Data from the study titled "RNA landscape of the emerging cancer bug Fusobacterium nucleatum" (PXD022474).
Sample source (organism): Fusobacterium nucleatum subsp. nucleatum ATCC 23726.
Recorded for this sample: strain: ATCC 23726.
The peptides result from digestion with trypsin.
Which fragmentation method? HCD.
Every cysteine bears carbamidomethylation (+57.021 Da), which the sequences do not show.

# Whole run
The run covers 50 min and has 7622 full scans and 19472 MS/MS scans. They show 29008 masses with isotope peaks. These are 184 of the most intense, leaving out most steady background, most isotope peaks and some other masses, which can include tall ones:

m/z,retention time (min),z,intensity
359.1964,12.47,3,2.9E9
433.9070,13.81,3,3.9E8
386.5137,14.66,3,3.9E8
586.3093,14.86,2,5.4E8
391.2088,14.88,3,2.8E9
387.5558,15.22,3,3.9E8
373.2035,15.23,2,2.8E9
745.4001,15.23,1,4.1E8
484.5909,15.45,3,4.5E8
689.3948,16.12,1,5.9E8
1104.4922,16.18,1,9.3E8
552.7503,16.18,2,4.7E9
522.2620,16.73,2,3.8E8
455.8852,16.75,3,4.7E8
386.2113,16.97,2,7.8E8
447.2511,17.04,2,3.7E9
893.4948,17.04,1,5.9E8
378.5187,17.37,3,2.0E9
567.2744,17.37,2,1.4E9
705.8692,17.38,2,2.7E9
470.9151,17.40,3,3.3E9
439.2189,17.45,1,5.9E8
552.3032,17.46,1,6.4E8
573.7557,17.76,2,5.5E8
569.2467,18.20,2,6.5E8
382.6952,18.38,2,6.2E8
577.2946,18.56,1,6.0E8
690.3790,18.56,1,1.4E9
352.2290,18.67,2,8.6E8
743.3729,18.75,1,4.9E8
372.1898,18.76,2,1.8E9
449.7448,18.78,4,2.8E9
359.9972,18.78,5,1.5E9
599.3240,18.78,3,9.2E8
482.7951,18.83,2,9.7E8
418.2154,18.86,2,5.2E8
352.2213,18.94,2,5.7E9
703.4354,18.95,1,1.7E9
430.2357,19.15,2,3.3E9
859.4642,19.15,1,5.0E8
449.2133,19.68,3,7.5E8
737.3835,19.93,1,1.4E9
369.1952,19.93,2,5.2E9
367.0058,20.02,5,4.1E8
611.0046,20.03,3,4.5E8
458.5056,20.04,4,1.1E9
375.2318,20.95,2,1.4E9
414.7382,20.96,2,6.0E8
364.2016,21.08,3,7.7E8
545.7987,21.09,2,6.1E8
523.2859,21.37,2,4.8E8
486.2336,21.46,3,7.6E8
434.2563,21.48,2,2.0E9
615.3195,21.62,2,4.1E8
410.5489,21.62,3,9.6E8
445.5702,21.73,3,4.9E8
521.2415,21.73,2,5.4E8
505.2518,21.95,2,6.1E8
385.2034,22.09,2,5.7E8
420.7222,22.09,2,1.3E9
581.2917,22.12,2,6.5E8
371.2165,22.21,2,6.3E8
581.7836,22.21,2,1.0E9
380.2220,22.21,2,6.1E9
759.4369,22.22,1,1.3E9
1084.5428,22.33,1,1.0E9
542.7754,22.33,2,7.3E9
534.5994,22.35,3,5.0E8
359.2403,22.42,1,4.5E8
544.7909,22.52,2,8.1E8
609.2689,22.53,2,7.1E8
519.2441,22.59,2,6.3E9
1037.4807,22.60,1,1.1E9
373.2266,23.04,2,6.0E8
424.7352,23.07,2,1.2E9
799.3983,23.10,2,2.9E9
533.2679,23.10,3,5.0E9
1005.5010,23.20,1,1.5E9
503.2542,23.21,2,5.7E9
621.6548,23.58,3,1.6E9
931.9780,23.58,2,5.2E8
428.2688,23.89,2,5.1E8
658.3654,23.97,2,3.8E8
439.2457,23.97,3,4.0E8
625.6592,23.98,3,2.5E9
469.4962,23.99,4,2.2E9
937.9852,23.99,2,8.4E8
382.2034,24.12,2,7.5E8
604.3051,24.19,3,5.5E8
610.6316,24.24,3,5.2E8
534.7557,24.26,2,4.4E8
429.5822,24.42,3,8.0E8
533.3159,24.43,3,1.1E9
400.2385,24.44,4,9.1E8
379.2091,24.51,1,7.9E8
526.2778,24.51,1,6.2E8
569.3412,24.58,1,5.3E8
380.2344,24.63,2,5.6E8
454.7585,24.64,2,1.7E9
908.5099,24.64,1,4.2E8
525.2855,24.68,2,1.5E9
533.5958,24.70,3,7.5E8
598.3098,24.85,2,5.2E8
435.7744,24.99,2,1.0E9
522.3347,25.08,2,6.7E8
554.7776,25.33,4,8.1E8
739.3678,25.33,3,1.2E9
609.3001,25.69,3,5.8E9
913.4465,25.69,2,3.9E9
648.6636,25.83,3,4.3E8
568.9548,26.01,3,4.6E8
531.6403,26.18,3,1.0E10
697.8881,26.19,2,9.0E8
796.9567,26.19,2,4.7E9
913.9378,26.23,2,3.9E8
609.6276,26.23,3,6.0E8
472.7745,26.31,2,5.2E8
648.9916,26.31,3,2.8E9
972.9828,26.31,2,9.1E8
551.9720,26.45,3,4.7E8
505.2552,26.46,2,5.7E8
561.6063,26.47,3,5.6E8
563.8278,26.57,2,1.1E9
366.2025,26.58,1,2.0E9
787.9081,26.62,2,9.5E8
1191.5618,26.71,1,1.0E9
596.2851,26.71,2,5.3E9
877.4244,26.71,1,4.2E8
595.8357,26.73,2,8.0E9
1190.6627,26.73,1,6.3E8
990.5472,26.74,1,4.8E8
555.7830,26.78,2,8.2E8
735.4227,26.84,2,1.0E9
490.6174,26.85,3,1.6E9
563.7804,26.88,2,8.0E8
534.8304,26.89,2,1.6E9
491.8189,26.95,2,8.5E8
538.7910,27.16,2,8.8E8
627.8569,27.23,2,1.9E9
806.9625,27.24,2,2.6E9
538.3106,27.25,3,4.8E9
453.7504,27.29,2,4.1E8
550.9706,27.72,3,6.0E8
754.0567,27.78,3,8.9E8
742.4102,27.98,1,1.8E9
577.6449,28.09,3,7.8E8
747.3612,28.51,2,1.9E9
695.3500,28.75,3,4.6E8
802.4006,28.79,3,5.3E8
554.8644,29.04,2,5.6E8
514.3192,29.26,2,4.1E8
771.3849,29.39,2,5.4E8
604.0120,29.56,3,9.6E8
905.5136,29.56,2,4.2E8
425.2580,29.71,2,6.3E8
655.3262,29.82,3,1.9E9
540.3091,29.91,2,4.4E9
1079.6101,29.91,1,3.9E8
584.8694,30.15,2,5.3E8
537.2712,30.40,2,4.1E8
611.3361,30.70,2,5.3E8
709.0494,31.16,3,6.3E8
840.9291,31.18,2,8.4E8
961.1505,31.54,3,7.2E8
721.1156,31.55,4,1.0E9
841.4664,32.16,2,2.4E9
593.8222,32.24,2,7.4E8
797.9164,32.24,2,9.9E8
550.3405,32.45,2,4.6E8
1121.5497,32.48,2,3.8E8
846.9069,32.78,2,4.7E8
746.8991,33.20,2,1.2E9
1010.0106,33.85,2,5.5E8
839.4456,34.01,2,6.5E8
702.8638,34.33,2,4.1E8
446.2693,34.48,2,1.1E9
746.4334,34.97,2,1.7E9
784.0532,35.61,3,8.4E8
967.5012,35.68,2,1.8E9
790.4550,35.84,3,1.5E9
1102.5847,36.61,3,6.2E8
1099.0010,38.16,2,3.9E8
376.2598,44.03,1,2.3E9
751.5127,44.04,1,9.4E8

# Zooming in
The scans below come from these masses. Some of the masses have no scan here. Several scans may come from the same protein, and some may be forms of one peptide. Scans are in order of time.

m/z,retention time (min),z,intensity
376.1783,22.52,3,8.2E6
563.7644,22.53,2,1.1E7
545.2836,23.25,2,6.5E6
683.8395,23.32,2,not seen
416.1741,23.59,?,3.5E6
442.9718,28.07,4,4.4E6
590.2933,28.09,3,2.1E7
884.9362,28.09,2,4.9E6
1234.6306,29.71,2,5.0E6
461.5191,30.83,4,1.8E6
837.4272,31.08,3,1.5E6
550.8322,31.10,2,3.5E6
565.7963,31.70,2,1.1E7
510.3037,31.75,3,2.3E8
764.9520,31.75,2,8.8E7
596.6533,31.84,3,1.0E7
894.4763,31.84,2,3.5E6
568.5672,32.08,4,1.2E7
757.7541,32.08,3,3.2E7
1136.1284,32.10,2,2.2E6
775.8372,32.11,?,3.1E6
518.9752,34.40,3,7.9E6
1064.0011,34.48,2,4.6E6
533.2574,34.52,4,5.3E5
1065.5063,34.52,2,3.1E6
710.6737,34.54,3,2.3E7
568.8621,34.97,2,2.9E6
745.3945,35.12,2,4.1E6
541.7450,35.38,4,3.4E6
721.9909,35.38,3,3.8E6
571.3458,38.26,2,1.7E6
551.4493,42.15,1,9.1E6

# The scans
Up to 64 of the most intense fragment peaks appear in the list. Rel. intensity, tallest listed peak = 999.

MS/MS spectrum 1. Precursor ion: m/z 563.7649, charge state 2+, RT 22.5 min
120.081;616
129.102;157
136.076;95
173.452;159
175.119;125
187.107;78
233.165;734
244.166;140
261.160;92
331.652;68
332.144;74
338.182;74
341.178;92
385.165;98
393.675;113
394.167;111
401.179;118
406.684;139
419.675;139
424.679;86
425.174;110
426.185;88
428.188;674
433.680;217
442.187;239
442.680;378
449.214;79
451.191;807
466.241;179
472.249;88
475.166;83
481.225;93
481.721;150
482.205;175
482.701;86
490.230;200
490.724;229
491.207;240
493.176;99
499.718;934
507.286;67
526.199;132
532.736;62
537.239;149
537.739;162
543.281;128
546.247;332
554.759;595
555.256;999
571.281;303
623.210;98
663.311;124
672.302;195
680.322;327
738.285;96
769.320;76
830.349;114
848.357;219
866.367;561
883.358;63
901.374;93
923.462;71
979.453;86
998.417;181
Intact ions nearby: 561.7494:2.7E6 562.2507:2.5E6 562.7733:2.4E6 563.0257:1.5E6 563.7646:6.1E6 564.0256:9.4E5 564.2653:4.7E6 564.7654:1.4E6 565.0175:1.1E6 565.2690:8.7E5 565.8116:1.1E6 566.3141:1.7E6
What it could be:
#1 FIGEAVNNPK with a calcium ion in place of two protons (+37.947 Da); the site is not settled (0.90)
Assigned peaks:
| m/z | ion |
|---|---|
| 244.166 | y2 |
| 472.249 | y4 |
| 866.367 | y8 |
| 979.453 | y9 |
| 490.230 | y9++ |
| 261.160 | b2 |
| 769.320 | b7 |
| 883.358 | b8 |
| 129.102 | y1-H2O |
| 341.178 | y3-NH3 |
| 848.357 | y8-H2O |
| 424.679 | y8-H2O++ |
| 425.174 | y8-NH3++ |
| 481.225 | y9-H2O++ |
| 481.721 | y9-NH3++ |
| 233.165 | a2 |
| 554.759 | precursor-H2O++ |
| 555.256 | precursor-NH3++ |
| 120.081 | imm F |

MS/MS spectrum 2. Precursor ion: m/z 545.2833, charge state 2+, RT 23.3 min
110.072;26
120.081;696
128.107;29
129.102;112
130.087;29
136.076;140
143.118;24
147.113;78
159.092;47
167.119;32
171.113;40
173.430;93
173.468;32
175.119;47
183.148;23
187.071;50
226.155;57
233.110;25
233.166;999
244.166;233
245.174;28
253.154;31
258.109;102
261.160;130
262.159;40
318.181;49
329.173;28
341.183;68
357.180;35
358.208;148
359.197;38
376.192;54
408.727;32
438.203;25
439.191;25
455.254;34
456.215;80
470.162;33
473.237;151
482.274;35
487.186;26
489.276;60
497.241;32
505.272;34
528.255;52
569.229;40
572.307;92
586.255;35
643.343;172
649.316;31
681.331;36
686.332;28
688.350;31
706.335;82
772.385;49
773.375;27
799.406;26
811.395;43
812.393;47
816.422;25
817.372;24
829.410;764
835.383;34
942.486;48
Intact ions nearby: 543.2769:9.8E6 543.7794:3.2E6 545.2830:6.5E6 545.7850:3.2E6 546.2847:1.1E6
Against scan 1, this peptide measures about 36.96 Da lighter. Shared peaks include that scan's b2 and y2. Moved by the same mass: scan 1's y8 to 829.410, y9 to 942.486.
What it could be:
#1 FIGEAVN[Deamidated]NPK (0.95)
Assigned peaks:
| m/z | ion |
|---|---|
| 147.113 | y1 |
| 244.166 | y2 |
| 358.208 | y3 |
| 473.237 | y4 |
| 572.307 | y5 |
| 643.343 | y6 |
| 772.385 | y7 |
| 829.410 | y8 |
| 942.486 | y9 |
| 261.160 | b2 |
| 318.181 | b3 |
| 129.102 | y1-H2O |
| 130.087 | y1-NH3 |
| 226.155 | y2-H2O |
| 341.183 | y3-NH3 |
| 456.215 | y4-NH3 |
| 811.395 | y8-H2O |
| 233.166 | a2 |
| 143.118 | int. IG-CO |
| 171.113 | int. IG |
| 187.071 | int. GE |
| 258.109 | int. GEA |
| 357.180 | int. GEAV |
| 120.081 | imm F |

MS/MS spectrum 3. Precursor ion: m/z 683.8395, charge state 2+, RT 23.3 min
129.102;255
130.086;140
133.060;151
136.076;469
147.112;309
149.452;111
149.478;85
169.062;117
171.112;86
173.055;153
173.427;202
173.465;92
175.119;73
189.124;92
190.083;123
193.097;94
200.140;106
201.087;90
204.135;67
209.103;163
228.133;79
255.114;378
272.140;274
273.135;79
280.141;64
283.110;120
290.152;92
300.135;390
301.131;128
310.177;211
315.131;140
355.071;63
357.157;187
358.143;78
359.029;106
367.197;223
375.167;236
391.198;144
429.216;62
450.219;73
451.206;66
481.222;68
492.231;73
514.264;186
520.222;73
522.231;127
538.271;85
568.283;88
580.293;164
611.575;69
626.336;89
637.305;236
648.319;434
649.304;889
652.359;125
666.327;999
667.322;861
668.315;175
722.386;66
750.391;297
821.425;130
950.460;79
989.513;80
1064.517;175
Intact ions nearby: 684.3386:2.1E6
What it could be:
#1 AHASNVGIAENIGN (0.99)
Assigned peaks:
| m/z | ion |
|---|---|
| 133.060 | y1 |
| 190.083 | y2 |
| 648.319 | y13++ |
| 209.103 | b2 |
| 280.141 | b3 |
| 481.222 | b5 |
| 580.293 | b6 |
| 637.305 | b7 |
| 750.391 | b8 |
| 821.425 | b9 |
| 950.460 | b10 |
| 1064.517 | b11 |
| 173.055 | y2-NH3 |

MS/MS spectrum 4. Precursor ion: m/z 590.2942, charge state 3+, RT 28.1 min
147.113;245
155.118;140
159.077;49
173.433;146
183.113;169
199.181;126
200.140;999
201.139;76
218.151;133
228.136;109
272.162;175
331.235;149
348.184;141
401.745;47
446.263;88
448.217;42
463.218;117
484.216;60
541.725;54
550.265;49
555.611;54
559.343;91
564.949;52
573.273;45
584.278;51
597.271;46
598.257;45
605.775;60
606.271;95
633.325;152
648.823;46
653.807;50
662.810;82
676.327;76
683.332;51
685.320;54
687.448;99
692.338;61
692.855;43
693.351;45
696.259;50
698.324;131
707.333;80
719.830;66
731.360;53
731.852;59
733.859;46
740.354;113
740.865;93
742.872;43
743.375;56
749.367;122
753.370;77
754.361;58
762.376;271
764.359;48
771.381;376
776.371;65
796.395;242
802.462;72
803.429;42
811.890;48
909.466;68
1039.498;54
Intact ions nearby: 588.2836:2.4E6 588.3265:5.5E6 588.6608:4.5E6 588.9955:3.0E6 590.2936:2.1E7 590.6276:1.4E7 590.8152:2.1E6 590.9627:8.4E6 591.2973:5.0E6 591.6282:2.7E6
What it could be:
#1 NIGTSLVEDDKLDLAK + a calcium ion in place of two protons (+37.947 Da) (site open) (0.90)
Assigned peaks:
| m/z | ion |
|---|---|
| 147.113 | y1 |
| 218.151 | y2 |
| 331.235 | y3 |
| 446.263 | y4 |
| 559.343 | y5 |
| 687.448 | y6 |
| 802.462 | y7 |
| 401.745 | y7++ |
| 648.823 | y11++ |
| 692.338 | y12++ |
| 742.872 | y13++ |
| 771.381 | y14++ |
| 228.136 | b2 |
| 605.775 | b11++ |
| 719.830 | b13++ |
| 776.371 | b14++ |
| 811.890 | b15++ |
| 683.332 | y12-H2O++ |
| 733.859 | y13-H2O++ |
| 762.376 | y14-H2O++ |
| 653.807 | b12-NH3++ |
| 200.140 | a2 |
| 584.278 | precursor-H2O+++ |
| 159.077 | int. GT |
| 272.162 | int. IGT |
| 743.375 | y13++ M+1 |

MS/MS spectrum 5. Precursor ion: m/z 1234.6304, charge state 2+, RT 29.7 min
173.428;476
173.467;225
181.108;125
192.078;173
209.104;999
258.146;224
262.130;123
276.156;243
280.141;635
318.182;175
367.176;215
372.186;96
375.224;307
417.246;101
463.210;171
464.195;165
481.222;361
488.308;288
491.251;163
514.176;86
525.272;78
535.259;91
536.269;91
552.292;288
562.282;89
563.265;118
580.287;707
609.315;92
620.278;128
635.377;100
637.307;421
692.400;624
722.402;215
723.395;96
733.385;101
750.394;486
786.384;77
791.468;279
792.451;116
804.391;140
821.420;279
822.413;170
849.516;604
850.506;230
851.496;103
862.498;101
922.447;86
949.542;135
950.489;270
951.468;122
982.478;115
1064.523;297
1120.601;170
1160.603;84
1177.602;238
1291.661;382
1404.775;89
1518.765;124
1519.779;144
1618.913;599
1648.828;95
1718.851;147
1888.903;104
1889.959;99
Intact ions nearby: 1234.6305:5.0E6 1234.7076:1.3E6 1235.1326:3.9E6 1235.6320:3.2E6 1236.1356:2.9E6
Relative to scan 3, the neutral mass is about 1101.58 Da heavier. Shared peaks include that scan's b2, b3, b5, b6, b7, b8, b9 and b11. Moved by the same mass: scan 3's y2 to 1291.661 (y13 here).
What it could be:
#1 AHASNVGIAENIGNGNSAVGFLVEK (0.99)
Assigned peaks:
| m/z | ion |
|---|---|
| 276.156 | y2 |
| 375.224 | y3 |
| 488.308 | y4 |
| 635.377 | y5 |
| 692.400 | y6 |
| 791.468 | y7 |
| 862.498 | y8 |
| 949.542 | y9 |
| 1120.601 | y11 |
| 1291.661 | y13 |
| 1404.775 | y14 |
| 1718.851 | y17 |
| 209.104 | b2 |
| 280.141 | b3 |
| 367.176 | b4 |
| 481.222 | b5 |
| 580.287 | b6 |
| 637.307 | b7 |
| 750.394 | b8 |
| 821.420 | b9 |
| 1064.523 | b11 |
| 1177.602 | b12 |
| 258.146 | y2-H2O |
| 609.315 | y12-NH3++ |
| 262.130 | b3-H2O |
| 463.210 | b5-H2O |
| 464.195 | b5-NH3 |
| 562.282 | b6-H2O |
| 563.265 | b6-NH3 |
| 620.278 | b7-NH3 |
| 804.391 | b9-NH3 |
| 982.478 | b21-NH3++ |
| 181.108 | a2 |
| 552.292 | a6 |
| 318.182 | int. GFL |
| 372.186 | int. ASNV |

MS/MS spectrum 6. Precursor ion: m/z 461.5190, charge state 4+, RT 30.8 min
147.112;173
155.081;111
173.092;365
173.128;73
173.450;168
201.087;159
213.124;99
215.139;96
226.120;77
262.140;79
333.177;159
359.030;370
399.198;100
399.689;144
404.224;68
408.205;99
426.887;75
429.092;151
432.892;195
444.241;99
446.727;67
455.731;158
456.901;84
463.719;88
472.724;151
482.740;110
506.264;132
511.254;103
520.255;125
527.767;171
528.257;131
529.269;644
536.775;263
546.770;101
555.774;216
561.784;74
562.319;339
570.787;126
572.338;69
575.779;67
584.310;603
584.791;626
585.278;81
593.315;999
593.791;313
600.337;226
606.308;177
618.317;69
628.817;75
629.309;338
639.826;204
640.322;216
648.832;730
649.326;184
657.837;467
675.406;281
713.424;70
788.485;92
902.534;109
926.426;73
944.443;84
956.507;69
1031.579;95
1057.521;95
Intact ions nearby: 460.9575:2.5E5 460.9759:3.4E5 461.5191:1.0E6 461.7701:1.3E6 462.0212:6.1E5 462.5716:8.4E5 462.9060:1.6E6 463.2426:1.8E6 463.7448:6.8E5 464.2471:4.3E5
What it could be:
#1 VSDKIGVIENLLTKADK (0.90)
Assigned peaks:
| m/z | ion |
|---|---|
| 147.112 | y1 |
| 262.140 | y2 |
| 333.177 | y3 |
| 562.319 | y5 |
| 675.406 | y6 |
| 788.485 | y7 |
| 902.534 | y8 |
| 1031.579 | y9 |
| 600.337 | b6 |
| 444.241 | y4-NH3 |
| 572.338 | a6 |

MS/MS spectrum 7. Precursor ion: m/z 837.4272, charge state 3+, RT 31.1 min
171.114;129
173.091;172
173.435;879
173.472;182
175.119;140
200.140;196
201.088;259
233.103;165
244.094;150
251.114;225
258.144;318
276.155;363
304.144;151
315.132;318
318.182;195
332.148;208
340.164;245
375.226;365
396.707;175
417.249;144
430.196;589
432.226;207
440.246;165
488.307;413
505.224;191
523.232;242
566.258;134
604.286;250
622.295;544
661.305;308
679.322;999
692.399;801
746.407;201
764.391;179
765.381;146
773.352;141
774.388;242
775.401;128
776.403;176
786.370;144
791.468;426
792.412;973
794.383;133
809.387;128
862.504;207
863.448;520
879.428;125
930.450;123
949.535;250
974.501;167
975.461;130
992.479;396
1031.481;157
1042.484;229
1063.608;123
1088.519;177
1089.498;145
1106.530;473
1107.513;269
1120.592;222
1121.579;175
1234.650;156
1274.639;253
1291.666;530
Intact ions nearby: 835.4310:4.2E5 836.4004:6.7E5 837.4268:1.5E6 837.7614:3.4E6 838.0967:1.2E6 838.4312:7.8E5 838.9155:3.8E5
Relative to scan 5, the neutral mass is about 42.01 Da heavier. The peaks in common include scan 5's y3, y4, y6, y7, y8, y9, y11 and y13. Moved by the same mass: scan 5's b2 to 251.114, b5 to 523.232, b6 to 622.295, b7 to 679.322, b8 to 792.412.
What it could be:
#1 [Acetyl]-AHASNVGIAENIGNGNSAVGFLVEK (0.90)
Assigned peaks:
| m/z | ion |
|---|---|
| 276.155 | y2 |
| 375.226 | y3 |
| 488.307 | y4 |
| 692.399 | y6 |
| 791.468 | y7 |
| 862.504 | y8 |
| 949.535 | y9 |
| 1120.592 | y11 |
| 1234.650 | y12 |
| 1291.666 | y13 |
| 251.114 | b2 |
| 523.232 | b5 |
| 622.295 | b6 |
| 679.322 | b7 |
| 340.164 | b7++ |
| 792.412 | b8 |
| 396.707 | b8++ |
| 863.448 | b9 |
| 432.226 | b9++ |
| 992.479 | b10 |
| 1106.530 | b11 |
| 258.144 | y2-H2O |
| 1274.639 | y13-NH3 |
| 1121.579 | y23-H2O++ |
| 233.103 | b2-H2O |
| 304.144 | b3-H2O |
| 505.224 | b5-H2O |
| 604.286 | b6-H2O |
| 661.305 | b7-H2O |
| 774.388 | b8-H2O |
| 975.461 | b10-NH3 |
| 1088.519 | b11-H2O |
| 1089.498 | b11-NH3 |
| 171.114 | int. GI |
| 173.091 | int. AE-CO |
| 201.088 | int. AE |
| 244.094 | int. EN |
| 315.132 | int. AEN |
| 318.182 | int. GFL |
| 417.249 | int. VGFL |

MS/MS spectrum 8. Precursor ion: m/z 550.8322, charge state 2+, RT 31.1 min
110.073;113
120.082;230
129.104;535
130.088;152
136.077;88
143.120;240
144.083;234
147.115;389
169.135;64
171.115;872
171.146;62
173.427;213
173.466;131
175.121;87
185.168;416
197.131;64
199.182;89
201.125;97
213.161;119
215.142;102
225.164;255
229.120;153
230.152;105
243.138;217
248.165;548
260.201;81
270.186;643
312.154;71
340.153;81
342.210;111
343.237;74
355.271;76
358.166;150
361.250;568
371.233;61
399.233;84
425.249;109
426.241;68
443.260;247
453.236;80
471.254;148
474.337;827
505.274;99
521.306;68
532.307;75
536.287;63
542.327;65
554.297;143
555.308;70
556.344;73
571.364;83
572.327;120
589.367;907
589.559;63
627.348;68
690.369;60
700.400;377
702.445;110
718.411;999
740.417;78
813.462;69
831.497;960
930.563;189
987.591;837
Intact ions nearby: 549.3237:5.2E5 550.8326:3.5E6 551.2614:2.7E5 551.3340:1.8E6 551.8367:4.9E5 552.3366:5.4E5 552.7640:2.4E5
What it could be:
#1 IGVIEN[Deamidated]LLTK (0.99)
Assigned peaks:
| m/z | ion |
|---|---|
| 147.115 | y1 |
| 248.165 | y2 |
| 361.250 | y3 |
| 474.337 | y4 |
| 589.367 | y5 |
| 718.411 | y6 |
| 831.497 | y7 |
| 930.563 | y8 |
| 987.591 | y9 |
| 171.115 | b2 |
| 270.186 | b3 |
| 627.348 | b6 |
| 129.104 | y1-H2O |
| 130.088 | y1-NH3 |
| 230.152 | y2-H2O |
| 343.237 | y3-H2O |
| 700.400 | y6-H2O |
| 143.120 | a2 |
| 542.327 | precursor-NH3++ |
| 185.168 | int. VI-CO |
| 197.131 | int. LT-H2O |
| 213.161 | int. VI |
| 215.142 | int. LT |
| 243.138 | int. IE |
| 340.153 | int. IEN[Deamidated]-H2O |
| 342.210 | int. VIE |
| 358.166 | int. IEN[Deamidated] |
| 399.233 | int. GVIE |
| 443.260 | int. N[Deamidated]LLT |
| 471.254 | int. IEN[Deamidated]L |

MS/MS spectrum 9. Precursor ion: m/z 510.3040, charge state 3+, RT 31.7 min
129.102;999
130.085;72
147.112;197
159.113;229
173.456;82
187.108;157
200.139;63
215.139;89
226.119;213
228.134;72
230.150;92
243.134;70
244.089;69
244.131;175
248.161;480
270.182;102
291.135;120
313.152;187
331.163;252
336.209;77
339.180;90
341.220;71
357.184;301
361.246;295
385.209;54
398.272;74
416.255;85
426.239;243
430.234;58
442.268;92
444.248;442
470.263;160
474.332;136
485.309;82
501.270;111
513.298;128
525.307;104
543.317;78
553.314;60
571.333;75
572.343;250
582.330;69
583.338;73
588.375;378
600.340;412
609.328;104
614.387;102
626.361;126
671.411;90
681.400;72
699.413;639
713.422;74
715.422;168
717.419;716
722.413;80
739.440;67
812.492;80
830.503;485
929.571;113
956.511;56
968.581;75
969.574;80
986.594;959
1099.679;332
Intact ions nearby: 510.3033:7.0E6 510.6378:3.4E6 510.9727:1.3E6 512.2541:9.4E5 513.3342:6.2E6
Compared with scan 6, the neutral mass is about 314.16 Da lighter. Shared peaks include scan 6's b6 and y1. Moved by the same mass: scan 6's y5 to 248.161 (y2 here), y6 to 361.246 (y3 here), y7 to 474.332 (y4 here), y8 to 588.375 (y5 here), y9 to 717.419 (y6 here).
What it could be:
#1 VSDKIGVIENLLTK (0.99)
Assigned peaks:
| m/z | ion |
|---|---|
| 147.112 | y1 |
| 248.161 | y2 |
| 361.246 | y3 |
| 474.332 | y4 |
| 588.375 | y5 |
| 717.419 | y6 |
| 830.503 | y7 |
| 929.571 | y8 |
| 986.594 | y9 |
| 1099.679 | y10 |
| 614.387 | y11++ |
| 715.422 | y13++ |
| 187.108 | b2 |
| 430.234 | b4 |
| 543.317 | b5 |
| 600.340 | b6 |
| 699.413 | b7 |
| 812.492 | b8 |
| 129.102 | y1-H2O |
| 130.085 | y1-NH3 |
| 230.150 | y2-H2O |
| 968.581 | y9-H2O |
| 969.574 | y9-NH3 |
| 525.307 | b5-H2O |
| 582.330 | b6-H2O |
| 681.400 | b7-H2O |
| 159.113 | a2 |
| 572.343 | a6 |
| 671.411 | a7 |
| 200.139 | int. NL-CO |
| 215.139 | int. LT |
| 228.134 | int. NL |
| 243.134 | int. IE |
| 244.131 | int. DK |
| 270.182 | int. IGV |
| 313.152 | int. SDK-H2O |
| 331.163 | int. SDK |
| 341.220 | int. NLL |
| 442.268 | int. NLLT |
| 444.248 | int. SDKI |
| 470.263 | int. IENL |

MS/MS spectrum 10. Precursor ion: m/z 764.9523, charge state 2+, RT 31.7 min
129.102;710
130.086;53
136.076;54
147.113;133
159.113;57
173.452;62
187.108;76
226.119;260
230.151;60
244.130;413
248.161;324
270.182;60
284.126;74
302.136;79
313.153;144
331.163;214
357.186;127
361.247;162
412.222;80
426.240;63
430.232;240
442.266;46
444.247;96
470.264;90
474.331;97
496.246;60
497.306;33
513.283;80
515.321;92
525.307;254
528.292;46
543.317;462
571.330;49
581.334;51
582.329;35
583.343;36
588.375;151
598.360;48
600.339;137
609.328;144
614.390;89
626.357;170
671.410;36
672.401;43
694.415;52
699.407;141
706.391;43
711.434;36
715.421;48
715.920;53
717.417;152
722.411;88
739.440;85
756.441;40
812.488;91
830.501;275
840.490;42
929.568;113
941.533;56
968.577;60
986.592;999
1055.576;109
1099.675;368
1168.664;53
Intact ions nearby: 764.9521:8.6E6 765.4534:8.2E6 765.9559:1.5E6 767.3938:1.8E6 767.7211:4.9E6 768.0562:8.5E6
The same neutral mass as scan 9, in a different charge state and at about the same time. Recurring here: that scan's y5, y6, y7, y8, y9, y10, y11++ and y13++.
What it could be:
#1 VSDKIGVIENLLTK (0.99)
Assigned peaks:
| m/z | ion |
|---|---|
| 147.113 | y1 |
| 248.161 | y2 |
| 361.247 | y3 |
| 474.331 | y4 |
| 588.375 | y5 |
| 717.417 | y6 |
| 830.501 | y7 |
| 929.568 | y8 |
| 986.592 | y9 |
| 1099.675 | y10 |
| 614.390 | y11++ |
| 715.421 | y13++ |
| 187.108 | b2 |
| 302.136 | b3 |
| 430.232 | b4 |
| 543.317 | b5 |
| 600.339 | b6 |
| 699.407 | b7 |
| 812.488 | b8 |
| 941.533 | b9 |
| 1055.576 | b10 |
| 528.292 | b10++ |
| 1168.664 | b11 |
| 129.102 | y1-H2O |
| 130.086 | y1-NH3 |
| 230.151 | y2-H2O |
| 968.577 | y9-H2O |
| 284.126 | b3-H2O |
| 412.222 | b4-H2O |
| 525.307 | b5-H2O |
| 582.329 | b6-H2O |
| 159.113 | a2 |
| 515.321 | a5 |
| 671.410 | a7 |
| 756.441 | precursor-NH3++ |
| 244.130 | int. DK |
| 270.182 | int. IGV |
| 313.153 | int. SDK-H2O |
| 331.163 | int. SDK |
| 442.266 | int. NLLT |
| 444.247 | int. SDKI |
| 470.264 | int. IENL |
| 715.920 | y13++ M+1 |

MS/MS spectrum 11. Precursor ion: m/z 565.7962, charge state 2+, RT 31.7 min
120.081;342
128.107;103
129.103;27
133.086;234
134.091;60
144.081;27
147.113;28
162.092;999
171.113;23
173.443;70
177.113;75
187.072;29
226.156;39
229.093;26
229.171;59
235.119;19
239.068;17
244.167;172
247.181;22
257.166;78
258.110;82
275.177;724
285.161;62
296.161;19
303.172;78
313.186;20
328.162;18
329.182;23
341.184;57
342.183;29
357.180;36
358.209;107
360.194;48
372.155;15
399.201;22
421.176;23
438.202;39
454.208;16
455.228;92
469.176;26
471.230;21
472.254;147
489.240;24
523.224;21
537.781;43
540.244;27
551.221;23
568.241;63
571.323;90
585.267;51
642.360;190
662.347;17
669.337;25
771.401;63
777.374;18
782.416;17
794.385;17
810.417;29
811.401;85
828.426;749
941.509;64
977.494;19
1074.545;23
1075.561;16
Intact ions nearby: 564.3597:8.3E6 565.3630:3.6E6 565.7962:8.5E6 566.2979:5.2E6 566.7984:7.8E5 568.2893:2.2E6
Compared with scan 2, the neutral mass is about 41.03 Da heavier. Recurring here: that scan's y1, y2 and y3.
What it could be:
#1 [Acetyl]-FIGEAVNNPK (0.75)
#2 something unlisted (0.25)
Assigned peaks:
| m/z | ion |
|---|---|
| 147.113 | y1 |
| 244.167 | y2 |
| 358.209 | y3 |
| 472.254 | y4 |
| 571.323 | y5 |
| 642.360 | y6 |
| 771.401 | y7 |
| 828.426 | y8 |
| 941.509 | y9 |
| 303.172 | b2 |
| 360.194 | b3 |
| 489.240 | b4 |
| 129.103 | y1-H2O |
| 226.156 | y2-H2O |
| 341.184 | y3-NH3 |
| 455.228 | y4-NH3 |
| 810.417 | y8-H2O |
| 811.401 | y8-NH3 |
| 285.161 | b2-H2O |
| 342.183 | b3-H2O |
| 471.230 | b4-H2O |
| 162.092 | a1 |
| 275.177 | a2 |
| 171.113 | int. IG |
| 187.072 | int. GE |
| 229.093 | int. NN |
| 258.110 | int. GEA |
| 328.162 | int. VNN |
| 357.180 | int. GEAV |
| 399.201 | int. AVNN |
| 120.081 | imm F |

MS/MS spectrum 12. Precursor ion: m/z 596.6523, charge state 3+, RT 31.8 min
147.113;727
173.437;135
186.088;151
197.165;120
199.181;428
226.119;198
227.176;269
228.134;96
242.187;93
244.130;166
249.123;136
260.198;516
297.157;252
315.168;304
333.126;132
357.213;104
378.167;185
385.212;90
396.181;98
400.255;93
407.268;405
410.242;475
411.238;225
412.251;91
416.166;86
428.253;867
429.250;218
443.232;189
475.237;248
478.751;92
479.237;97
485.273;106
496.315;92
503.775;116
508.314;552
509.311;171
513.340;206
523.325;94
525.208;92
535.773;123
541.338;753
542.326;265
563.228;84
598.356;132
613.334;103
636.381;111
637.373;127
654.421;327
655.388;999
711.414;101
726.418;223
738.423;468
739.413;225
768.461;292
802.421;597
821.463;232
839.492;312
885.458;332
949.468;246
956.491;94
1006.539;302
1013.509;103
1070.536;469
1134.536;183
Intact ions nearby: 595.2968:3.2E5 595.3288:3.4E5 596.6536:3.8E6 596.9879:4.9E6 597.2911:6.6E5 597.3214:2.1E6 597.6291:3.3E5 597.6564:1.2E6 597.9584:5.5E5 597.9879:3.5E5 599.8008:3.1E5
What it could be:
#1 ADKILIGGAM[Oxidation]M[Oxidation]FTFLK (0.99)
Assigned peaks:
| m/z | ion |
|---|---|
| 147.113 | y1 |
| 260.198 | y2 |
| 407.268 | y3 |
| 508.314 | y4 |
| 655.388 | y5 |
| 802.421 | y6 |
| 475.237 | y7++ |
| 1134.536 | y10 |
| 315.168 | b3 |
| 428.253 | b4 |
| 541.338 | b5 |
| 654.421 | b6 |
| 768.461 | b8 |
| 839.492 | b9 |
| 242.187 | y2-H2O |
| 637.373 | y5-H2O |
| 738.423 | y6-CH4SO |
| 885.458 | y7-CH4SO |
| 443.232 | y7-CH4SO++ |
| 956.491 | y8-CH4SO |
| 1070.536 | y10-CH4SO |
| 297.157 | b3-H2O |
| 410.242 | b4-H2O |
| 523.325 | b5-H2O |
| 400.255 | a4 |
| 513.340 | a5 |
| 186.088 | int. GGA |
| 199.181 | int. IL-CO |
| 227.176 | int. IL |
| 228.134 | int. IGG |
| 244.130 | int. DK |
| 249.123 | int. FT |
| 333.126 | int. GGAM[Oxidation] |
| 357.213 | int. DKI |

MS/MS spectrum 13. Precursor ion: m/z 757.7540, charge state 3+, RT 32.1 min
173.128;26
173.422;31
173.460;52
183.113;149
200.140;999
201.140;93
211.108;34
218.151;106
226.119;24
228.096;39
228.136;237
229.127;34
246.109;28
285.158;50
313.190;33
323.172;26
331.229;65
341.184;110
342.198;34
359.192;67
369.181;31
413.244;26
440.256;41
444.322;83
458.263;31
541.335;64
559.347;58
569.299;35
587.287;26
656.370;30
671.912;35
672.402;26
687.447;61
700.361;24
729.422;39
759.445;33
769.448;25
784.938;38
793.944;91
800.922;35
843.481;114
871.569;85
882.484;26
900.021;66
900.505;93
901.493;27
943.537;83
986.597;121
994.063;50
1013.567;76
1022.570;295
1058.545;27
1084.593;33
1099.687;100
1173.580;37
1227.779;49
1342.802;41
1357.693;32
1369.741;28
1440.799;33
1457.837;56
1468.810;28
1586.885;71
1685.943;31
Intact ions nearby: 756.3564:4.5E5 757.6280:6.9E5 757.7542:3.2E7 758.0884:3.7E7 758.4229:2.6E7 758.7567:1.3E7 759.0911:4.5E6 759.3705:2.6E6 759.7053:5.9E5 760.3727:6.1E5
Relative to scan 4, the neutral mass is about 502.38 Da heavier. The peaks in common include that scan's b2 and y2. Moved by the same mass, divided by the ion's charge: that scan's y11++ to 900.021 (y16++ here), y12++ to 943.537 (y17++ here), y13++ to 994.063 (y18++ here), y14++ to 1022.570 (y19++ here).
What it could be:
#1 NIGTSLVEDDKLDLAKDLLAK (0.99)
Assigned peaks:
| m/z | ion |
|---|---|
| 218.151 | y2 |
| 444.322 | y4 |
| 559.347 | y5 |
| 687.447 | y6 |
| 871.569 | y8 |
| 986.597 | y9 |
| 1099.687 | y10 |
| 1227.779 | y11 |
| 1342.802 | y12 |
| 671.912 | y12++ |
| 1457.837 | y13 |
| 729.422 | y13++ |
| 1586.885 | y14 |
| 793.944 | y14++ |
| 1685.943 | y15 |
| 843.481 | y15++ |
| 900.021 | y16++ |
| 943.537 | y17++ |
| 994.063 | y18++ |
| 1022.570 | y19++ |
| 228.136 | b2 |
| 285.158 | b3 |
| 541.335 | y5-H2O |
| 1440.799 | y13-NH3 |
| 784.938 | y14-H2O++ |
| 1013.567 | y19-H2O++ |
| 211.108 | b2-NH3 |
| 369.181 | b4-NH3 |
| 569.299 | b6-NH3 |
| 200.140 | a2 |
| 246.109 | int. GTS |
| 413.244 | int. LDLA |

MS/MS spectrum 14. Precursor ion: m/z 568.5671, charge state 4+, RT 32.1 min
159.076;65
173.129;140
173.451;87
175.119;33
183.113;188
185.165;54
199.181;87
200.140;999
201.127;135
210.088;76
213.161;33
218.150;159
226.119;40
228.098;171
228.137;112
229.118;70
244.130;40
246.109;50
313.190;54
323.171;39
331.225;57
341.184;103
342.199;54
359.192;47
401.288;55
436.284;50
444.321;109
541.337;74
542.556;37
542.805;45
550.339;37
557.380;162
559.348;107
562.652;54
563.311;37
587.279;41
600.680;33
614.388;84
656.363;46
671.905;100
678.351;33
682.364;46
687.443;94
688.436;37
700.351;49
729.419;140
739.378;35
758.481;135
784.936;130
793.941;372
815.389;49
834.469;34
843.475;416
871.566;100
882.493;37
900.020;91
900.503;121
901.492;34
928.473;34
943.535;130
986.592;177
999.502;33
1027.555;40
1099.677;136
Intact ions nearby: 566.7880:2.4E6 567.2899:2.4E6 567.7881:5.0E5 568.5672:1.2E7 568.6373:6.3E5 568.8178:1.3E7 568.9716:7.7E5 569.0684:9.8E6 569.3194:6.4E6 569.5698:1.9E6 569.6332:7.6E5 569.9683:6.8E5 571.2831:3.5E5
Same neutral mass as scan 13, at another charge and at about the same time. Shared peaks include scan 13's y9, y10, y12++, y13++, y14++, y15++, y16++ and y17++.
What it could be:
#1 NIGTSLVEDDKLDLAKDLLAK (0.99)
Assigned peaks:
| m/z | ion |
|---|---|
| 218.150 | y2 |
| 444.321 | y4 |
| 559.348 | y5 |
| 687.443 | y6 |
| 758.481 | y7 |
| 871.566 | y8 |
| 436.284 | y8++ |
| 986.592 | y9 |
| 1099.677 | y10 |
| 550.339 | y10++ |
| 614.388 | y11++ |
| 671.905 | y12++ |
| 729.419 | y13++ |
| 793.941 | y14++ |
| 843.475 | y15++ |
| 562.652 | y15+++ |
| 900.020 | y16++ |
| 943.535 | y17++ |
| 228.137 | b2 |
| 1027.555 | b19++ |
| 201.127 | y2-NH3 |
| 541.337 | y5-H2O |
| 784.936 | y14-H2O++ |
| 834.469 | y15-H2O++ |
| 200.140 | a2 |
| 159.076 | int. GT |
| 185.165 | int. LV-CO |
| 213.161 | int. LV |
| 228.098 | int. GTS-H2O |
| 229.118 | int. VE |
| 244.130 | int. DK |
| 246.109 | int. GTS |
| 359.192 | int. IGTS |

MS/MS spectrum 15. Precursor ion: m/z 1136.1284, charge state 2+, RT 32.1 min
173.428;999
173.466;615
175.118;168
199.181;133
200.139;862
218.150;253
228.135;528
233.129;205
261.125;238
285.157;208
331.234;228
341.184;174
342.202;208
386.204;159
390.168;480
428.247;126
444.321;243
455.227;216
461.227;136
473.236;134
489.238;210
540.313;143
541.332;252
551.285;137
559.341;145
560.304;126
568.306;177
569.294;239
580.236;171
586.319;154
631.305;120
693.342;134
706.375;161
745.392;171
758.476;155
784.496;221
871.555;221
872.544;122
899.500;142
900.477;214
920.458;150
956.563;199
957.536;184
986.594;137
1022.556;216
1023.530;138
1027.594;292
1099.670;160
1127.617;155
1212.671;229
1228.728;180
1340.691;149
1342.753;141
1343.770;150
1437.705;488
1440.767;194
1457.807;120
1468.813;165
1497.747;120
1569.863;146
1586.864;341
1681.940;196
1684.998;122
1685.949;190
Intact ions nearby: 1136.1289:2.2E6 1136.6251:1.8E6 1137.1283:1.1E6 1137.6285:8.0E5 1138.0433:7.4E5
Same neutral mass as scan 13, in a different charge state and at about the same time. Recurring here: that scan's y5, y8, y9, y10, y13, y14, y15 and y19++.
What it could be:
#1 NIGTSLVEDDKLDLAKDLLAK (0.99)
Assigned peaks:
| m/z | ion |
|---|---|
| 218.150 | y2 |
| 331.234 | y3 |
| 444.321 | y4 |
| 559.341 | y5 |
| 758.476 | y7 |
| 871.555 | y8 |
| 986.594 | y9 |
| 1099.670 | y10 |
| 1457.807 | y13 |
| 1586.864 | y14 |
| 1685.949 | y15 |
| 1022.556 | y19++ |
| 228.135 | b2 |
| 285.157 | b3 |
| 386.204 | b4 |
| 473.236 | b5 |
| 586.319 | b6 |
| 541.332 | y5-H2O |
| 1569.863 | y14-NH3 |
| 455.227 | b5-H2O |
| 568.306 | b6-H2O |
| 569.294 | b6-NH3 |
| 200.139 | a2 |
| 1127.617 | precursor-NH3++ |
| 342.202 | int. LVE |

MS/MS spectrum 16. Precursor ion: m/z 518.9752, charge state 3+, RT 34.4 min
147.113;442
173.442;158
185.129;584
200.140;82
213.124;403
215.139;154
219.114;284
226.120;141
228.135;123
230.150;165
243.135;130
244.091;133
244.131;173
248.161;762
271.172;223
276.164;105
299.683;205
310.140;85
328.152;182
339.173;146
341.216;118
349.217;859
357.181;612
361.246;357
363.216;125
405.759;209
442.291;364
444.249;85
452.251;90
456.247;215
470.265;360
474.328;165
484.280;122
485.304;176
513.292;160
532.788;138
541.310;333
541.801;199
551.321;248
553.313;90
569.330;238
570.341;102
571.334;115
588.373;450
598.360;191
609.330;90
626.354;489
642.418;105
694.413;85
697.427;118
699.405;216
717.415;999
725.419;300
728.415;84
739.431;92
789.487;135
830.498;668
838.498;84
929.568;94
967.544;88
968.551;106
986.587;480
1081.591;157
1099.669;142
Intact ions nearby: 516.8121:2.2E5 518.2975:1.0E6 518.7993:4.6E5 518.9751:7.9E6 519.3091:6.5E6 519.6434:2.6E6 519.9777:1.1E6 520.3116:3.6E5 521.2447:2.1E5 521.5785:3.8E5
Relative to scan 9, this peptide measures about 26.01 Da heavier. Shared peaks include that scan's y3, y4, y5, y6, y7, y8, y9 and y10. Moved by the same mass: that scan's b2 to 213.124, b4 to 456.247, b5 to 569.330, b6 to 626.354, b7 to 725.419.
What it could be:
#1 [Delta:H(2)C(2)]-VSDKIGVIENLLTK (0.80)
#2 something unlisted (0.20)
Assigned peaks:
| m/z | ion |
|---|---|
| 147.113 | y1 |
| 248.161 | y2 |
| 361.246 | y3 |
| 474.328 | y4 |
| 588.373 | y5 |
| 717.415 | y6 |
| 830.498 | y7 |
| 929.568 | y8 |
| 986.587 | y9 |
| 1099.669 | y10 |
| 213.124 | b2 |
| 328.152 | b3 |
| 456.247 | b4 |
| 569.330 | b5 |
| 626.354 | b6 |
| 725.419 | b7 |
| 363.216 | b7++ |
| 838.498 | b8 |
| 967.544 | b9 |
| 484.280 | b9++ |
| 1081.591 | b10 |
| 230.150 | y2-H2O |
| 699.405 | y6-H2O |
| 310.140 | b3-H2O |
| 551.321 | b5-H2O |
| 276.164 | b5-H2O++ |
| 609.330 | b6-NH3 |
| 532.788 | b10-NH3++ |
| 185.129 | a2 |
| 598.360 | a6 |
| 697.427 | a7 |
| 200.140 | int. NL-CO |
| 215.139 | int. LT |
| 228.135 | int. NL |
| 243.135 | int. IE |
| 244.091 | int. EN |
| 244.131 | int. DK |
| 341.216 | int. NLL |
| 444.249 | int. SDKI |
| 470.265 | int. IENL |
| 968.551 | b9 M+1 |

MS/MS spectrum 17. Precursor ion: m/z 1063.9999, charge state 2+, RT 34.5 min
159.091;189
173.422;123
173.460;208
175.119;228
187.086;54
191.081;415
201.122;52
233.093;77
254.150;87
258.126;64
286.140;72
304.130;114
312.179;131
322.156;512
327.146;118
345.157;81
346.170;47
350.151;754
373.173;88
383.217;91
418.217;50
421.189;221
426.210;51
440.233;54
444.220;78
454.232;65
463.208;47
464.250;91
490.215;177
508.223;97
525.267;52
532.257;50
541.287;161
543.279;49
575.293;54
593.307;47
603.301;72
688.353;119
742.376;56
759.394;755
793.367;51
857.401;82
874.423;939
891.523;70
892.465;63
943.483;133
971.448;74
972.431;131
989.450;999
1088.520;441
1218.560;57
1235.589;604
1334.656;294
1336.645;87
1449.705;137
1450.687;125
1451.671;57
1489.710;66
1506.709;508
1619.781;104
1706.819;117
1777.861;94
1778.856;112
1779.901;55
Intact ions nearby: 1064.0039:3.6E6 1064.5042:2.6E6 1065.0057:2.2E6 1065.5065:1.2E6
What it could be:
#1 YWASLGDVFVN[Deamidated]DAFGTAHR (0.99)
Assigned peaks:
| m/z | ion |
|---|---|
| 175.119 | y1 |
| 312.179 | y2 |
| 383.217 | y3 |
| 541.287 | y5 |
| 688.353 | y6 |
| 759.394 | y7 |
| 874.423 | y8 |
| 989.450 | y9 |
| 1088.520 | y10 |
| 1235.589 | y11 |
| 1334.656 | y12 |
| 1506.709 | y14 |
| 1619.781 | y15 |
| 1706.819 | y16 |
| 1777.861 | y17 |
| 350.151 | b2 |
| 421.189 | b3 |
| 508.223 | b4 |
| 742.376 | y7-NH3 |
| 857.401 | y8-NH3 |
| 971.448 | y9-H2O |
| 972.431 | y9-NH3 |
| 1218.560 | y11-NH3 |
| 490.215 | b4-H2O |
| 603.301 | b5-H2O |
| 322.156 | a2 |
| 201.122 | int. SL |
| 258.126 | int. WA |
| 286.140 | int. LGD |
| 327.146 | int. WAS-H2O |
| 345.157 | int. WAS |
| 373.173 | int. SLGD |
| 159.091 | imm W |
| 1778.856 | y17 M+1 |

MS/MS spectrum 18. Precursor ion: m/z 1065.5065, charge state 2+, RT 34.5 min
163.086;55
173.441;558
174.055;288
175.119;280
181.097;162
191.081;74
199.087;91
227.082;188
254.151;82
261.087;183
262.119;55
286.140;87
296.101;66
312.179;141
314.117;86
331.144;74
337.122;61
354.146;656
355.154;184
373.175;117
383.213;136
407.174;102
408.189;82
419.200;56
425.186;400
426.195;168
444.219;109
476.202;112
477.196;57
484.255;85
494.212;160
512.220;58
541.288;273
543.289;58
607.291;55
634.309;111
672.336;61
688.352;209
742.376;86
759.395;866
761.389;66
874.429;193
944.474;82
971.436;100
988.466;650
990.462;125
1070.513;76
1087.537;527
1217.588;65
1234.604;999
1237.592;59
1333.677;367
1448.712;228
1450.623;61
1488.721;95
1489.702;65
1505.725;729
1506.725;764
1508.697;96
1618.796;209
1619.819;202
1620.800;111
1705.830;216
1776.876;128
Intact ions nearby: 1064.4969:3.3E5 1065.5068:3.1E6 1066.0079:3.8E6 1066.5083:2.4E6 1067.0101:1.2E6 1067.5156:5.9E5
Relative to scan 17, this peptide measures about 3.01 Da heavier. The peaks in common include that scan's y1, y2, y3, y5, y6, y7 and y8.
What it could be:
#1 YW[Trp->Kynurenin]ASLGDVFVNDAFGTAHR (0.85)
#2 something unlisted (0.15)
Assigned peaks:
| m/z | ion |
|---|---|
| 175.119 | y1 |
| 312.179 | y2 |
| 383.213 | y3 |
| 541.288 | y5 |
| 688.352 | y6 |
| 759.395 | y7 |
| 874.429 | y8 |
| 988.466 | y9 |
| 1087.537 | y10 |
| 1234.604 | y11 |
| 1333.677 | y12 |
| 1448.712 | y13 |
| 1505.725 | y14 |
| 1618.796 | y15 |
| 1705.830 | y16 |
| 1776.876 | y17 |
| 354.146 | b2 |
| 425.186 | b3 |
| 512.220 | b4 |
| 742.376 | y7-NH3 |
| 971.436 | y9-NH3 |
| 1070.513 | y10-NH3 |
| 1217.588 | y11-NH3 |
| 1488.721 | y14-NH3 |
| 407.174 | b3-H2O |
| 494.212 | b4-H2O |
| 607.291 | b5-H2O |
| 262.119 | int. W[Trp->Kynurenin]A |
| 286.140 | int. LGD |
| 373.175 | int. SLGD |
| 1506.725 | y14 M+1 |

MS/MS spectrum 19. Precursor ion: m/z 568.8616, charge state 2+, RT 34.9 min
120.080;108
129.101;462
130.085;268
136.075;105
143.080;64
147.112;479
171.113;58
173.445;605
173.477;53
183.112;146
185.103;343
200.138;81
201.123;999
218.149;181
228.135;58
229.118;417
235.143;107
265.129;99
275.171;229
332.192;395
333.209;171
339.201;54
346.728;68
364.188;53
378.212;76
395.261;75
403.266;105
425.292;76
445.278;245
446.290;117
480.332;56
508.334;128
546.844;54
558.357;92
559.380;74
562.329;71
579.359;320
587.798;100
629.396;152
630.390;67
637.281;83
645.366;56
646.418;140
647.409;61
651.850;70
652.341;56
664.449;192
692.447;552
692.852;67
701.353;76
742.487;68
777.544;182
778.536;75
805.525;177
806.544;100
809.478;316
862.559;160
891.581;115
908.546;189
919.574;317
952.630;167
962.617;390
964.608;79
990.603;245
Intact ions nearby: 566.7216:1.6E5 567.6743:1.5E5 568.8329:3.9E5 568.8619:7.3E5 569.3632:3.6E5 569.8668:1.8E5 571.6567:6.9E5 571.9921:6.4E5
What it could be:
#1 [Formyl]-RPLIAILGGAK (0.90)
Assigned peaks:
| m/z | ion |
|---|---|
| 147.112 | y1 |
| 218.149 | y2 |
| 275.171 | y3 |
| 332.192 | y4 |
| 445.278 | y5 |
| 558.357 | y6 |
| 629.396 | y7 |
| 742.487 | y8 |
| 952.630 | y10 |
| 185.103 | b1 |
| 508.334 | b4 |
| 579.359 | b5 |
| 692.447 | b6 |
| 346.728 | b6++ |
| 805.525 | b7 |
| 403.266 | b7++ |
| 862.559 | b8 |
| 919.574 | b9 |
| 990.603 | b10 |
| 129.101 | y1-H2O |
| 130.085 | y1-NH3 |
| 200.138 | y2-H2O |
| 201.123 | y2-NH3 |
| 265.129 | b2-NH3 |
| 378.212 | b3-NH3 |
| 562.329 | b5-NH3 |
| 480.332 | a4 |
| 664.449 | a6 |
| 891.581 | a9 |
| 962.617 | a10 |
| 171.113 | int. LG |
| 228.135 | int. LGG |

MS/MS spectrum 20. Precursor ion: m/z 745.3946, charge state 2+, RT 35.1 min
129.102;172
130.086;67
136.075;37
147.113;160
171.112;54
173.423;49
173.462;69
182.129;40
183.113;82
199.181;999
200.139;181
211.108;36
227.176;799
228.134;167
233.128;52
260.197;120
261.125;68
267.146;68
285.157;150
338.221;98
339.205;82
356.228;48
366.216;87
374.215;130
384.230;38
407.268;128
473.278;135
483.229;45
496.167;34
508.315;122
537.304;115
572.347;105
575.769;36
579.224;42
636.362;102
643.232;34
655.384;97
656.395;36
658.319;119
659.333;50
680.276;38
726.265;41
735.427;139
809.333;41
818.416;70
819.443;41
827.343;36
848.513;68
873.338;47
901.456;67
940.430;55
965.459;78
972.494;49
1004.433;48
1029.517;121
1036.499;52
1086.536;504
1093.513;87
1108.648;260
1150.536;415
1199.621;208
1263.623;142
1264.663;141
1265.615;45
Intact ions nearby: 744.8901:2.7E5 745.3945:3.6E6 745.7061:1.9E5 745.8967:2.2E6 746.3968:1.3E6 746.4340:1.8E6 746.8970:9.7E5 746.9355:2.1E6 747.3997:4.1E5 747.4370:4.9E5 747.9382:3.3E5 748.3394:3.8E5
Against scan 12, the neutral mass is about 298.16 Da lighter. The peaks in common include that scan's y1, y2, y3, y4 and y5.
What it could be:
#1 ILIGGAM[Oxidation]M[Dioxidation]FTFLK (0.90)
Assigned peaks:
| m/z | ion |
|---|---|
| 147.113 | y1 |
| 260.197 | y2 |
| 407.268 | y3 |
| 508.315 | y4 |
| 655.384 | y5 |
| 818.416 | y6 |
| 965.459 | y7 |
| 483.229 | y7++ |
| 1036.499 | y8 |
| 1093.513 | y9 |
| 1150.536 | y10 |
| 575.769 | y10++ |
| 1263.623 | y11 |
| 227.176 | b2 |
| 129.102 | y1-H2O |
| 130.086 | y1-NH3 |
| 901.456 | y7-CH4SO |
| 972.494 | y8-CH4SO |
| 1029.517 | y9-CH4SO |
| 1086.536 | y10-CH4SO |
| 1199.621 | y11-CH4SO |
| 199.181 | a2 |
| 171.112 | int. IG |
| 228.134 | int. IGG |

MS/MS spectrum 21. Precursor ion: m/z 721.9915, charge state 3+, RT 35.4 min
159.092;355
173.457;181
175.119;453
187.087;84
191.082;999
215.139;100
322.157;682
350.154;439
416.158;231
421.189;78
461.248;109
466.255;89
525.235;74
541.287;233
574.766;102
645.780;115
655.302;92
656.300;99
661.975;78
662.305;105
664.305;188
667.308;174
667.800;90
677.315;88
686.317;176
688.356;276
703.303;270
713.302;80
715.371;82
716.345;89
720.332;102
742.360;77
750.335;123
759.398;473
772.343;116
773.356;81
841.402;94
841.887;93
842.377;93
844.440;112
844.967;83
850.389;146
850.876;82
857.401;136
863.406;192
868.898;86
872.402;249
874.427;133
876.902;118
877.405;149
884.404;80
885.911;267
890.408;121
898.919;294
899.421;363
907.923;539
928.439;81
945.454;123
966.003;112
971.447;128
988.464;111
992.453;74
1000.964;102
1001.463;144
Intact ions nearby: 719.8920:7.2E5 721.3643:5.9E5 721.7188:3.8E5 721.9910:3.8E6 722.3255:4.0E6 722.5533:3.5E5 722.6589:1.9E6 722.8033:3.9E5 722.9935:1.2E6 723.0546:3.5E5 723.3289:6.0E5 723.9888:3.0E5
Compared with scan 18, this peptide measures about 33.95 Da heavier. The peaks in common include scan 18's y1, y5, y6, y7, y8 and y9.
What it could be:
#1 YWASLGDVFVNDAFGTAHR plus a calcium ion in place of two protons (+37.947 Da), site not determined (0.90)
Assigned peaks:
| m/z | ion |
|---|---|
| 175.119 | y1 |
| 541.287 | y5 |
| 688.356 | y6 |
| 759.398 | y7 |
| 874.427 | y8 |
| 988.464 | y9 |
| 772.343 | y14++ |
| 872.402 | y16++ |
| 907.923 | y17++ |
| 1000.964 | y18++ |
| 350.154 | b2 |
| 421.189 | b3 |
| 466.255 | y4-H2O |
| 742.360 | y7-NH3 |
| 857.401 | y8-NH3 |
| 971.447 | y9-NH3 |
| 863.406 | y16-H2O++ |
| 898.919 | y17-H2O++ |
| 899.421 | y17-NH3++ |
| 992.453 | y18-NH3++ |
| 322.157 | a2 |
| 159.092 | imm W |
| 1001.463 | y18++ M+1 |

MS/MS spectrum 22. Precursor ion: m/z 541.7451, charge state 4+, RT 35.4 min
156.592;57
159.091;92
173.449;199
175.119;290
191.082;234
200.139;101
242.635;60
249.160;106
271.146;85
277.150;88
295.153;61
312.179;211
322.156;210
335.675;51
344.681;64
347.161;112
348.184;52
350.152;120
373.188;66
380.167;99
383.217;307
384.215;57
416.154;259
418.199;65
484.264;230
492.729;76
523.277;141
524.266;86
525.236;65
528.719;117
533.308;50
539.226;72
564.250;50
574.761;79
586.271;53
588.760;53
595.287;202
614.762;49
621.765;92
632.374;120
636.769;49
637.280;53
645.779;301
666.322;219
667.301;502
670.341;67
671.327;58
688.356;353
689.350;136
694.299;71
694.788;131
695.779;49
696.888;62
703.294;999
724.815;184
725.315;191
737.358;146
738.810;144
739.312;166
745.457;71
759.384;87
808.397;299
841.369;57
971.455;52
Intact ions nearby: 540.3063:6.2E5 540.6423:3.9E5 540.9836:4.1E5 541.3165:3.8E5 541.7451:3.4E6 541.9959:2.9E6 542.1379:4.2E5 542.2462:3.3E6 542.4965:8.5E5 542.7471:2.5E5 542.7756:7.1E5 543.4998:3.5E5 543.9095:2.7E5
What it could be:
#1 YWASLGDVFVNDAFGTAHR plus a calcium ion in place of two protons (+37.947 Da), site not determined (0.40)
#2 something unlisted (0.60)
Assigned peaks:
| m/z | ion |
|---|---|
| 175.119 | y1 |
| 312.179 | y2 |
| 156.592 | y2++ |
| 383.217 | y3 |
| 484.264 | y4 |
| 242.635 | y4++ |
| 271.146 | y5++ |
| 688.356 | y6 |
| 344.681 | y6++ |
| 759.384 | y7 |
| 350.152 | b2 |
| 295.153 | y2-NH3 |
| 523.277 | y5-H2O |
| 670.341 | y6-H2O |
| 671.327 | y6-NH3 |
| 335.675 | y6-H2O++ |
| 322.156 | a2 |
| 159.091 | imm W |

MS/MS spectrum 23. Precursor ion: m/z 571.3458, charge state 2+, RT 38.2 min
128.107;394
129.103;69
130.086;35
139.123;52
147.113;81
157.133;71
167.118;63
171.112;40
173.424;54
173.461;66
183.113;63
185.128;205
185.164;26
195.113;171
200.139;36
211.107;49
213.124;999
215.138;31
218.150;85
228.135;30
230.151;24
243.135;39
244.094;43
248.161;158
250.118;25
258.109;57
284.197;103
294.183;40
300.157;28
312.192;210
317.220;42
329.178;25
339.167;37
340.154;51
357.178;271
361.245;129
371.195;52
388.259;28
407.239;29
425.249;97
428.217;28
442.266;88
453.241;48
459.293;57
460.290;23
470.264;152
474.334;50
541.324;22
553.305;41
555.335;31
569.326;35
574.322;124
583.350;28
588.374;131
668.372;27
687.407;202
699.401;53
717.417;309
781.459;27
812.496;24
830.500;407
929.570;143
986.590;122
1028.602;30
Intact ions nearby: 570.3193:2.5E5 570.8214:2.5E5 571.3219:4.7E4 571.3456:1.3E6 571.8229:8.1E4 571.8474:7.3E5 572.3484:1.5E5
Relative to scan 8, the neutral mass is about 41.03 Da heavier. Recurring here: scan 8's y1, y2, y3 and y4.
What it could be:
#1 [Acetyl]-IGVIENLLTK (0.85)
#2 something unlisted (0.15)
Assigned peaks:
| m/z | ion |
|---|---|
| 147.113 | y1 |
| 248.161 | y2 |
| 361.245 | y3 |
| 474.334 | y4 |
| 588.374 | y5 |
| 717.417 | y6 |
| 830.500 | y7 |
| 929.570 | y8 |
| 986.590 | y9 |
| 213.124 | b2 |
| 312.192 | b3 |
| 129.103 | y1-H2O |
| 130.086 | y1-NH3 |
| 230.151 | y2-H2O |
| 699.401 | y6-H2O |
| 812.496 | y7-H2O |
| 407.239 | y7-NH3++ |
| 195.113 | b2-H2O |
| 294.183 | b3-H2O |
| 128.107 | a1 |
| 185.128 | a2 |
| 284.197 | a3 |
| 200.139 | int. NL-CO |
| 215.138 | int. LT |
| 228.135 | int. NL |
| 243.135 | int. IE |
| 244.094 | int. EN |
| 339.167 | int. IEN-H2O |
| 357.178 | int. IEN |
| 442.266 | int. NLLT |
| 470.264 | int. IENL |

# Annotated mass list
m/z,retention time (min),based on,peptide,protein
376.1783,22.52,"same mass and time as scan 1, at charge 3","FIGEAVNNPK and a calcium ion in place of two protons (+37.947 Da), position not fixed by the fragments",pgk
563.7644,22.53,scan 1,FIGEAVNNPK + a calcium ion in place of two protons (+37.947 Da) (site open),pgk
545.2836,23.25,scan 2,FIGEAVN[Deamidated]NPK,pgk
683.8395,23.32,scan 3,AHASNVGIAENIGN,pgk
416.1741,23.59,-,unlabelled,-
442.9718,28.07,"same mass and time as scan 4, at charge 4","NIGTSLVEDDKLDLAK, carrying a calcium ion in place of two protons (+37.947 Da) at an undetermined site",pgk
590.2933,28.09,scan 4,"NIGTSLVEDDKLDLAK plus a calcium ion in place of two protons (+37.947 Da), site not determined",pgk
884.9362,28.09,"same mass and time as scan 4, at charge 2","NIGTSLVEDDKLDLAK plus a calcium ion in place of two protons (+37.947 Da), site not determined",pgk
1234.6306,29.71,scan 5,AHASNVGIAENIGNGNSAVGFLVEK,pgk
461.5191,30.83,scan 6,VSDKIGVIENLLTKADK,pgk
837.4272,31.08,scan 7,[Acetyl]-AHASNVGIAENIGNGNSAVGFLVEK,pgk
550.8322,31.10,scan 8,IGVIEN[Deamidated]LLTK,pgk
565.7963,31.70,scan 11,[Acetyl]-FIGEAVNNPK (uncertain),"pgk, if the peptide is right"
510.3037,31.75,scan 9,VSDKIGVIENLLTK,pgk
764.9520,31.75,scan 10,VSDKIGVIENLLTK,pgk
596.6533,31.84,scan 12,ADKILIGGAM[Oxidation]M[Oxidation]FTFLK,pgk
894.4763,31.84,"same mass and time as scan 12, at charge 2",ADKILIGGAM[Oxidation]M[Oxidation]FTFLK,pgk
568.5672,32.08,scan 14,NIGTSLVEDDKLDLAKDLLAK,pgk
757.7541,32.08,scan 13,NIGTSLVEDDKLDLAKDLLAK,pgk
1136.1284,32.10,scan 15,NIGTSLVEDDKLDLAKDLLAK,pgk
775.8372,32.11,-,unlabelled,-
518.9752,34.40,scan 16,[Delta:H(2)C(2)]-VSDKIGVIENLLTK (uncertain),"pgk, if the peptide is right"
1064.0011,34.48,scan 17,YWASLGDVFVN[Deamidated]DAFGTAHR,pgk
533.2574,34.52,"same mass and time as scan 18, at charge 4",YW[Trp->Kynurenin]ASLGDVFVNDAFGTAHR,pgk
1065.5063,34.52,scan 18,YW[Trp->Kynurenin]ASLGDVFVNDAFGTAHR,pgk
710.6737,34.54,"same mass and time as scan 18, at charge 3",YW[Trp->Kynurenin]ASLGDVFVNDAFGTAHR,pgk
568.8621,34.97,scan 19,[Formyl]-RPLIAILGGAK,pgk
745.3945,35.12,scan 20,ILIGGAM[Oxidation]M[Dioxidation]FTFLK,pgk
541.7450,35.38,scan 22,"YWASLGDVFVNDAFGTAHR and a calcium ion in place of two protons (+37.947 Da), position not fixed by the fragments (only a guess)","pgk, if the peptide is right"
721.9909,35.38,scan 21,"YWASLGDVFVNDAFGTAHR, carrying a calcium ion in place of two protons (+37.947 Da) at an undetermined site",pgk
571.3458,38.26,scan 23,[Acetyl]-IGVIENLLTK,pgk
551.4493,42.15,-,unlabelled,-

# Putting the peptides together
- Scans 1, 2, 3, 4, 5, 6, 7, 8, 9, 10, 12, 13, 14, 15, 17, 18, 19, 20, 21 and 23: 12 peptides of Phosphoglycerate kinase (pgk, Q8RFN7). These scans cover residues 137-180, 184-234 and 239-259 of its 398 residues. Scans 11, 16 and 22 may belong here too.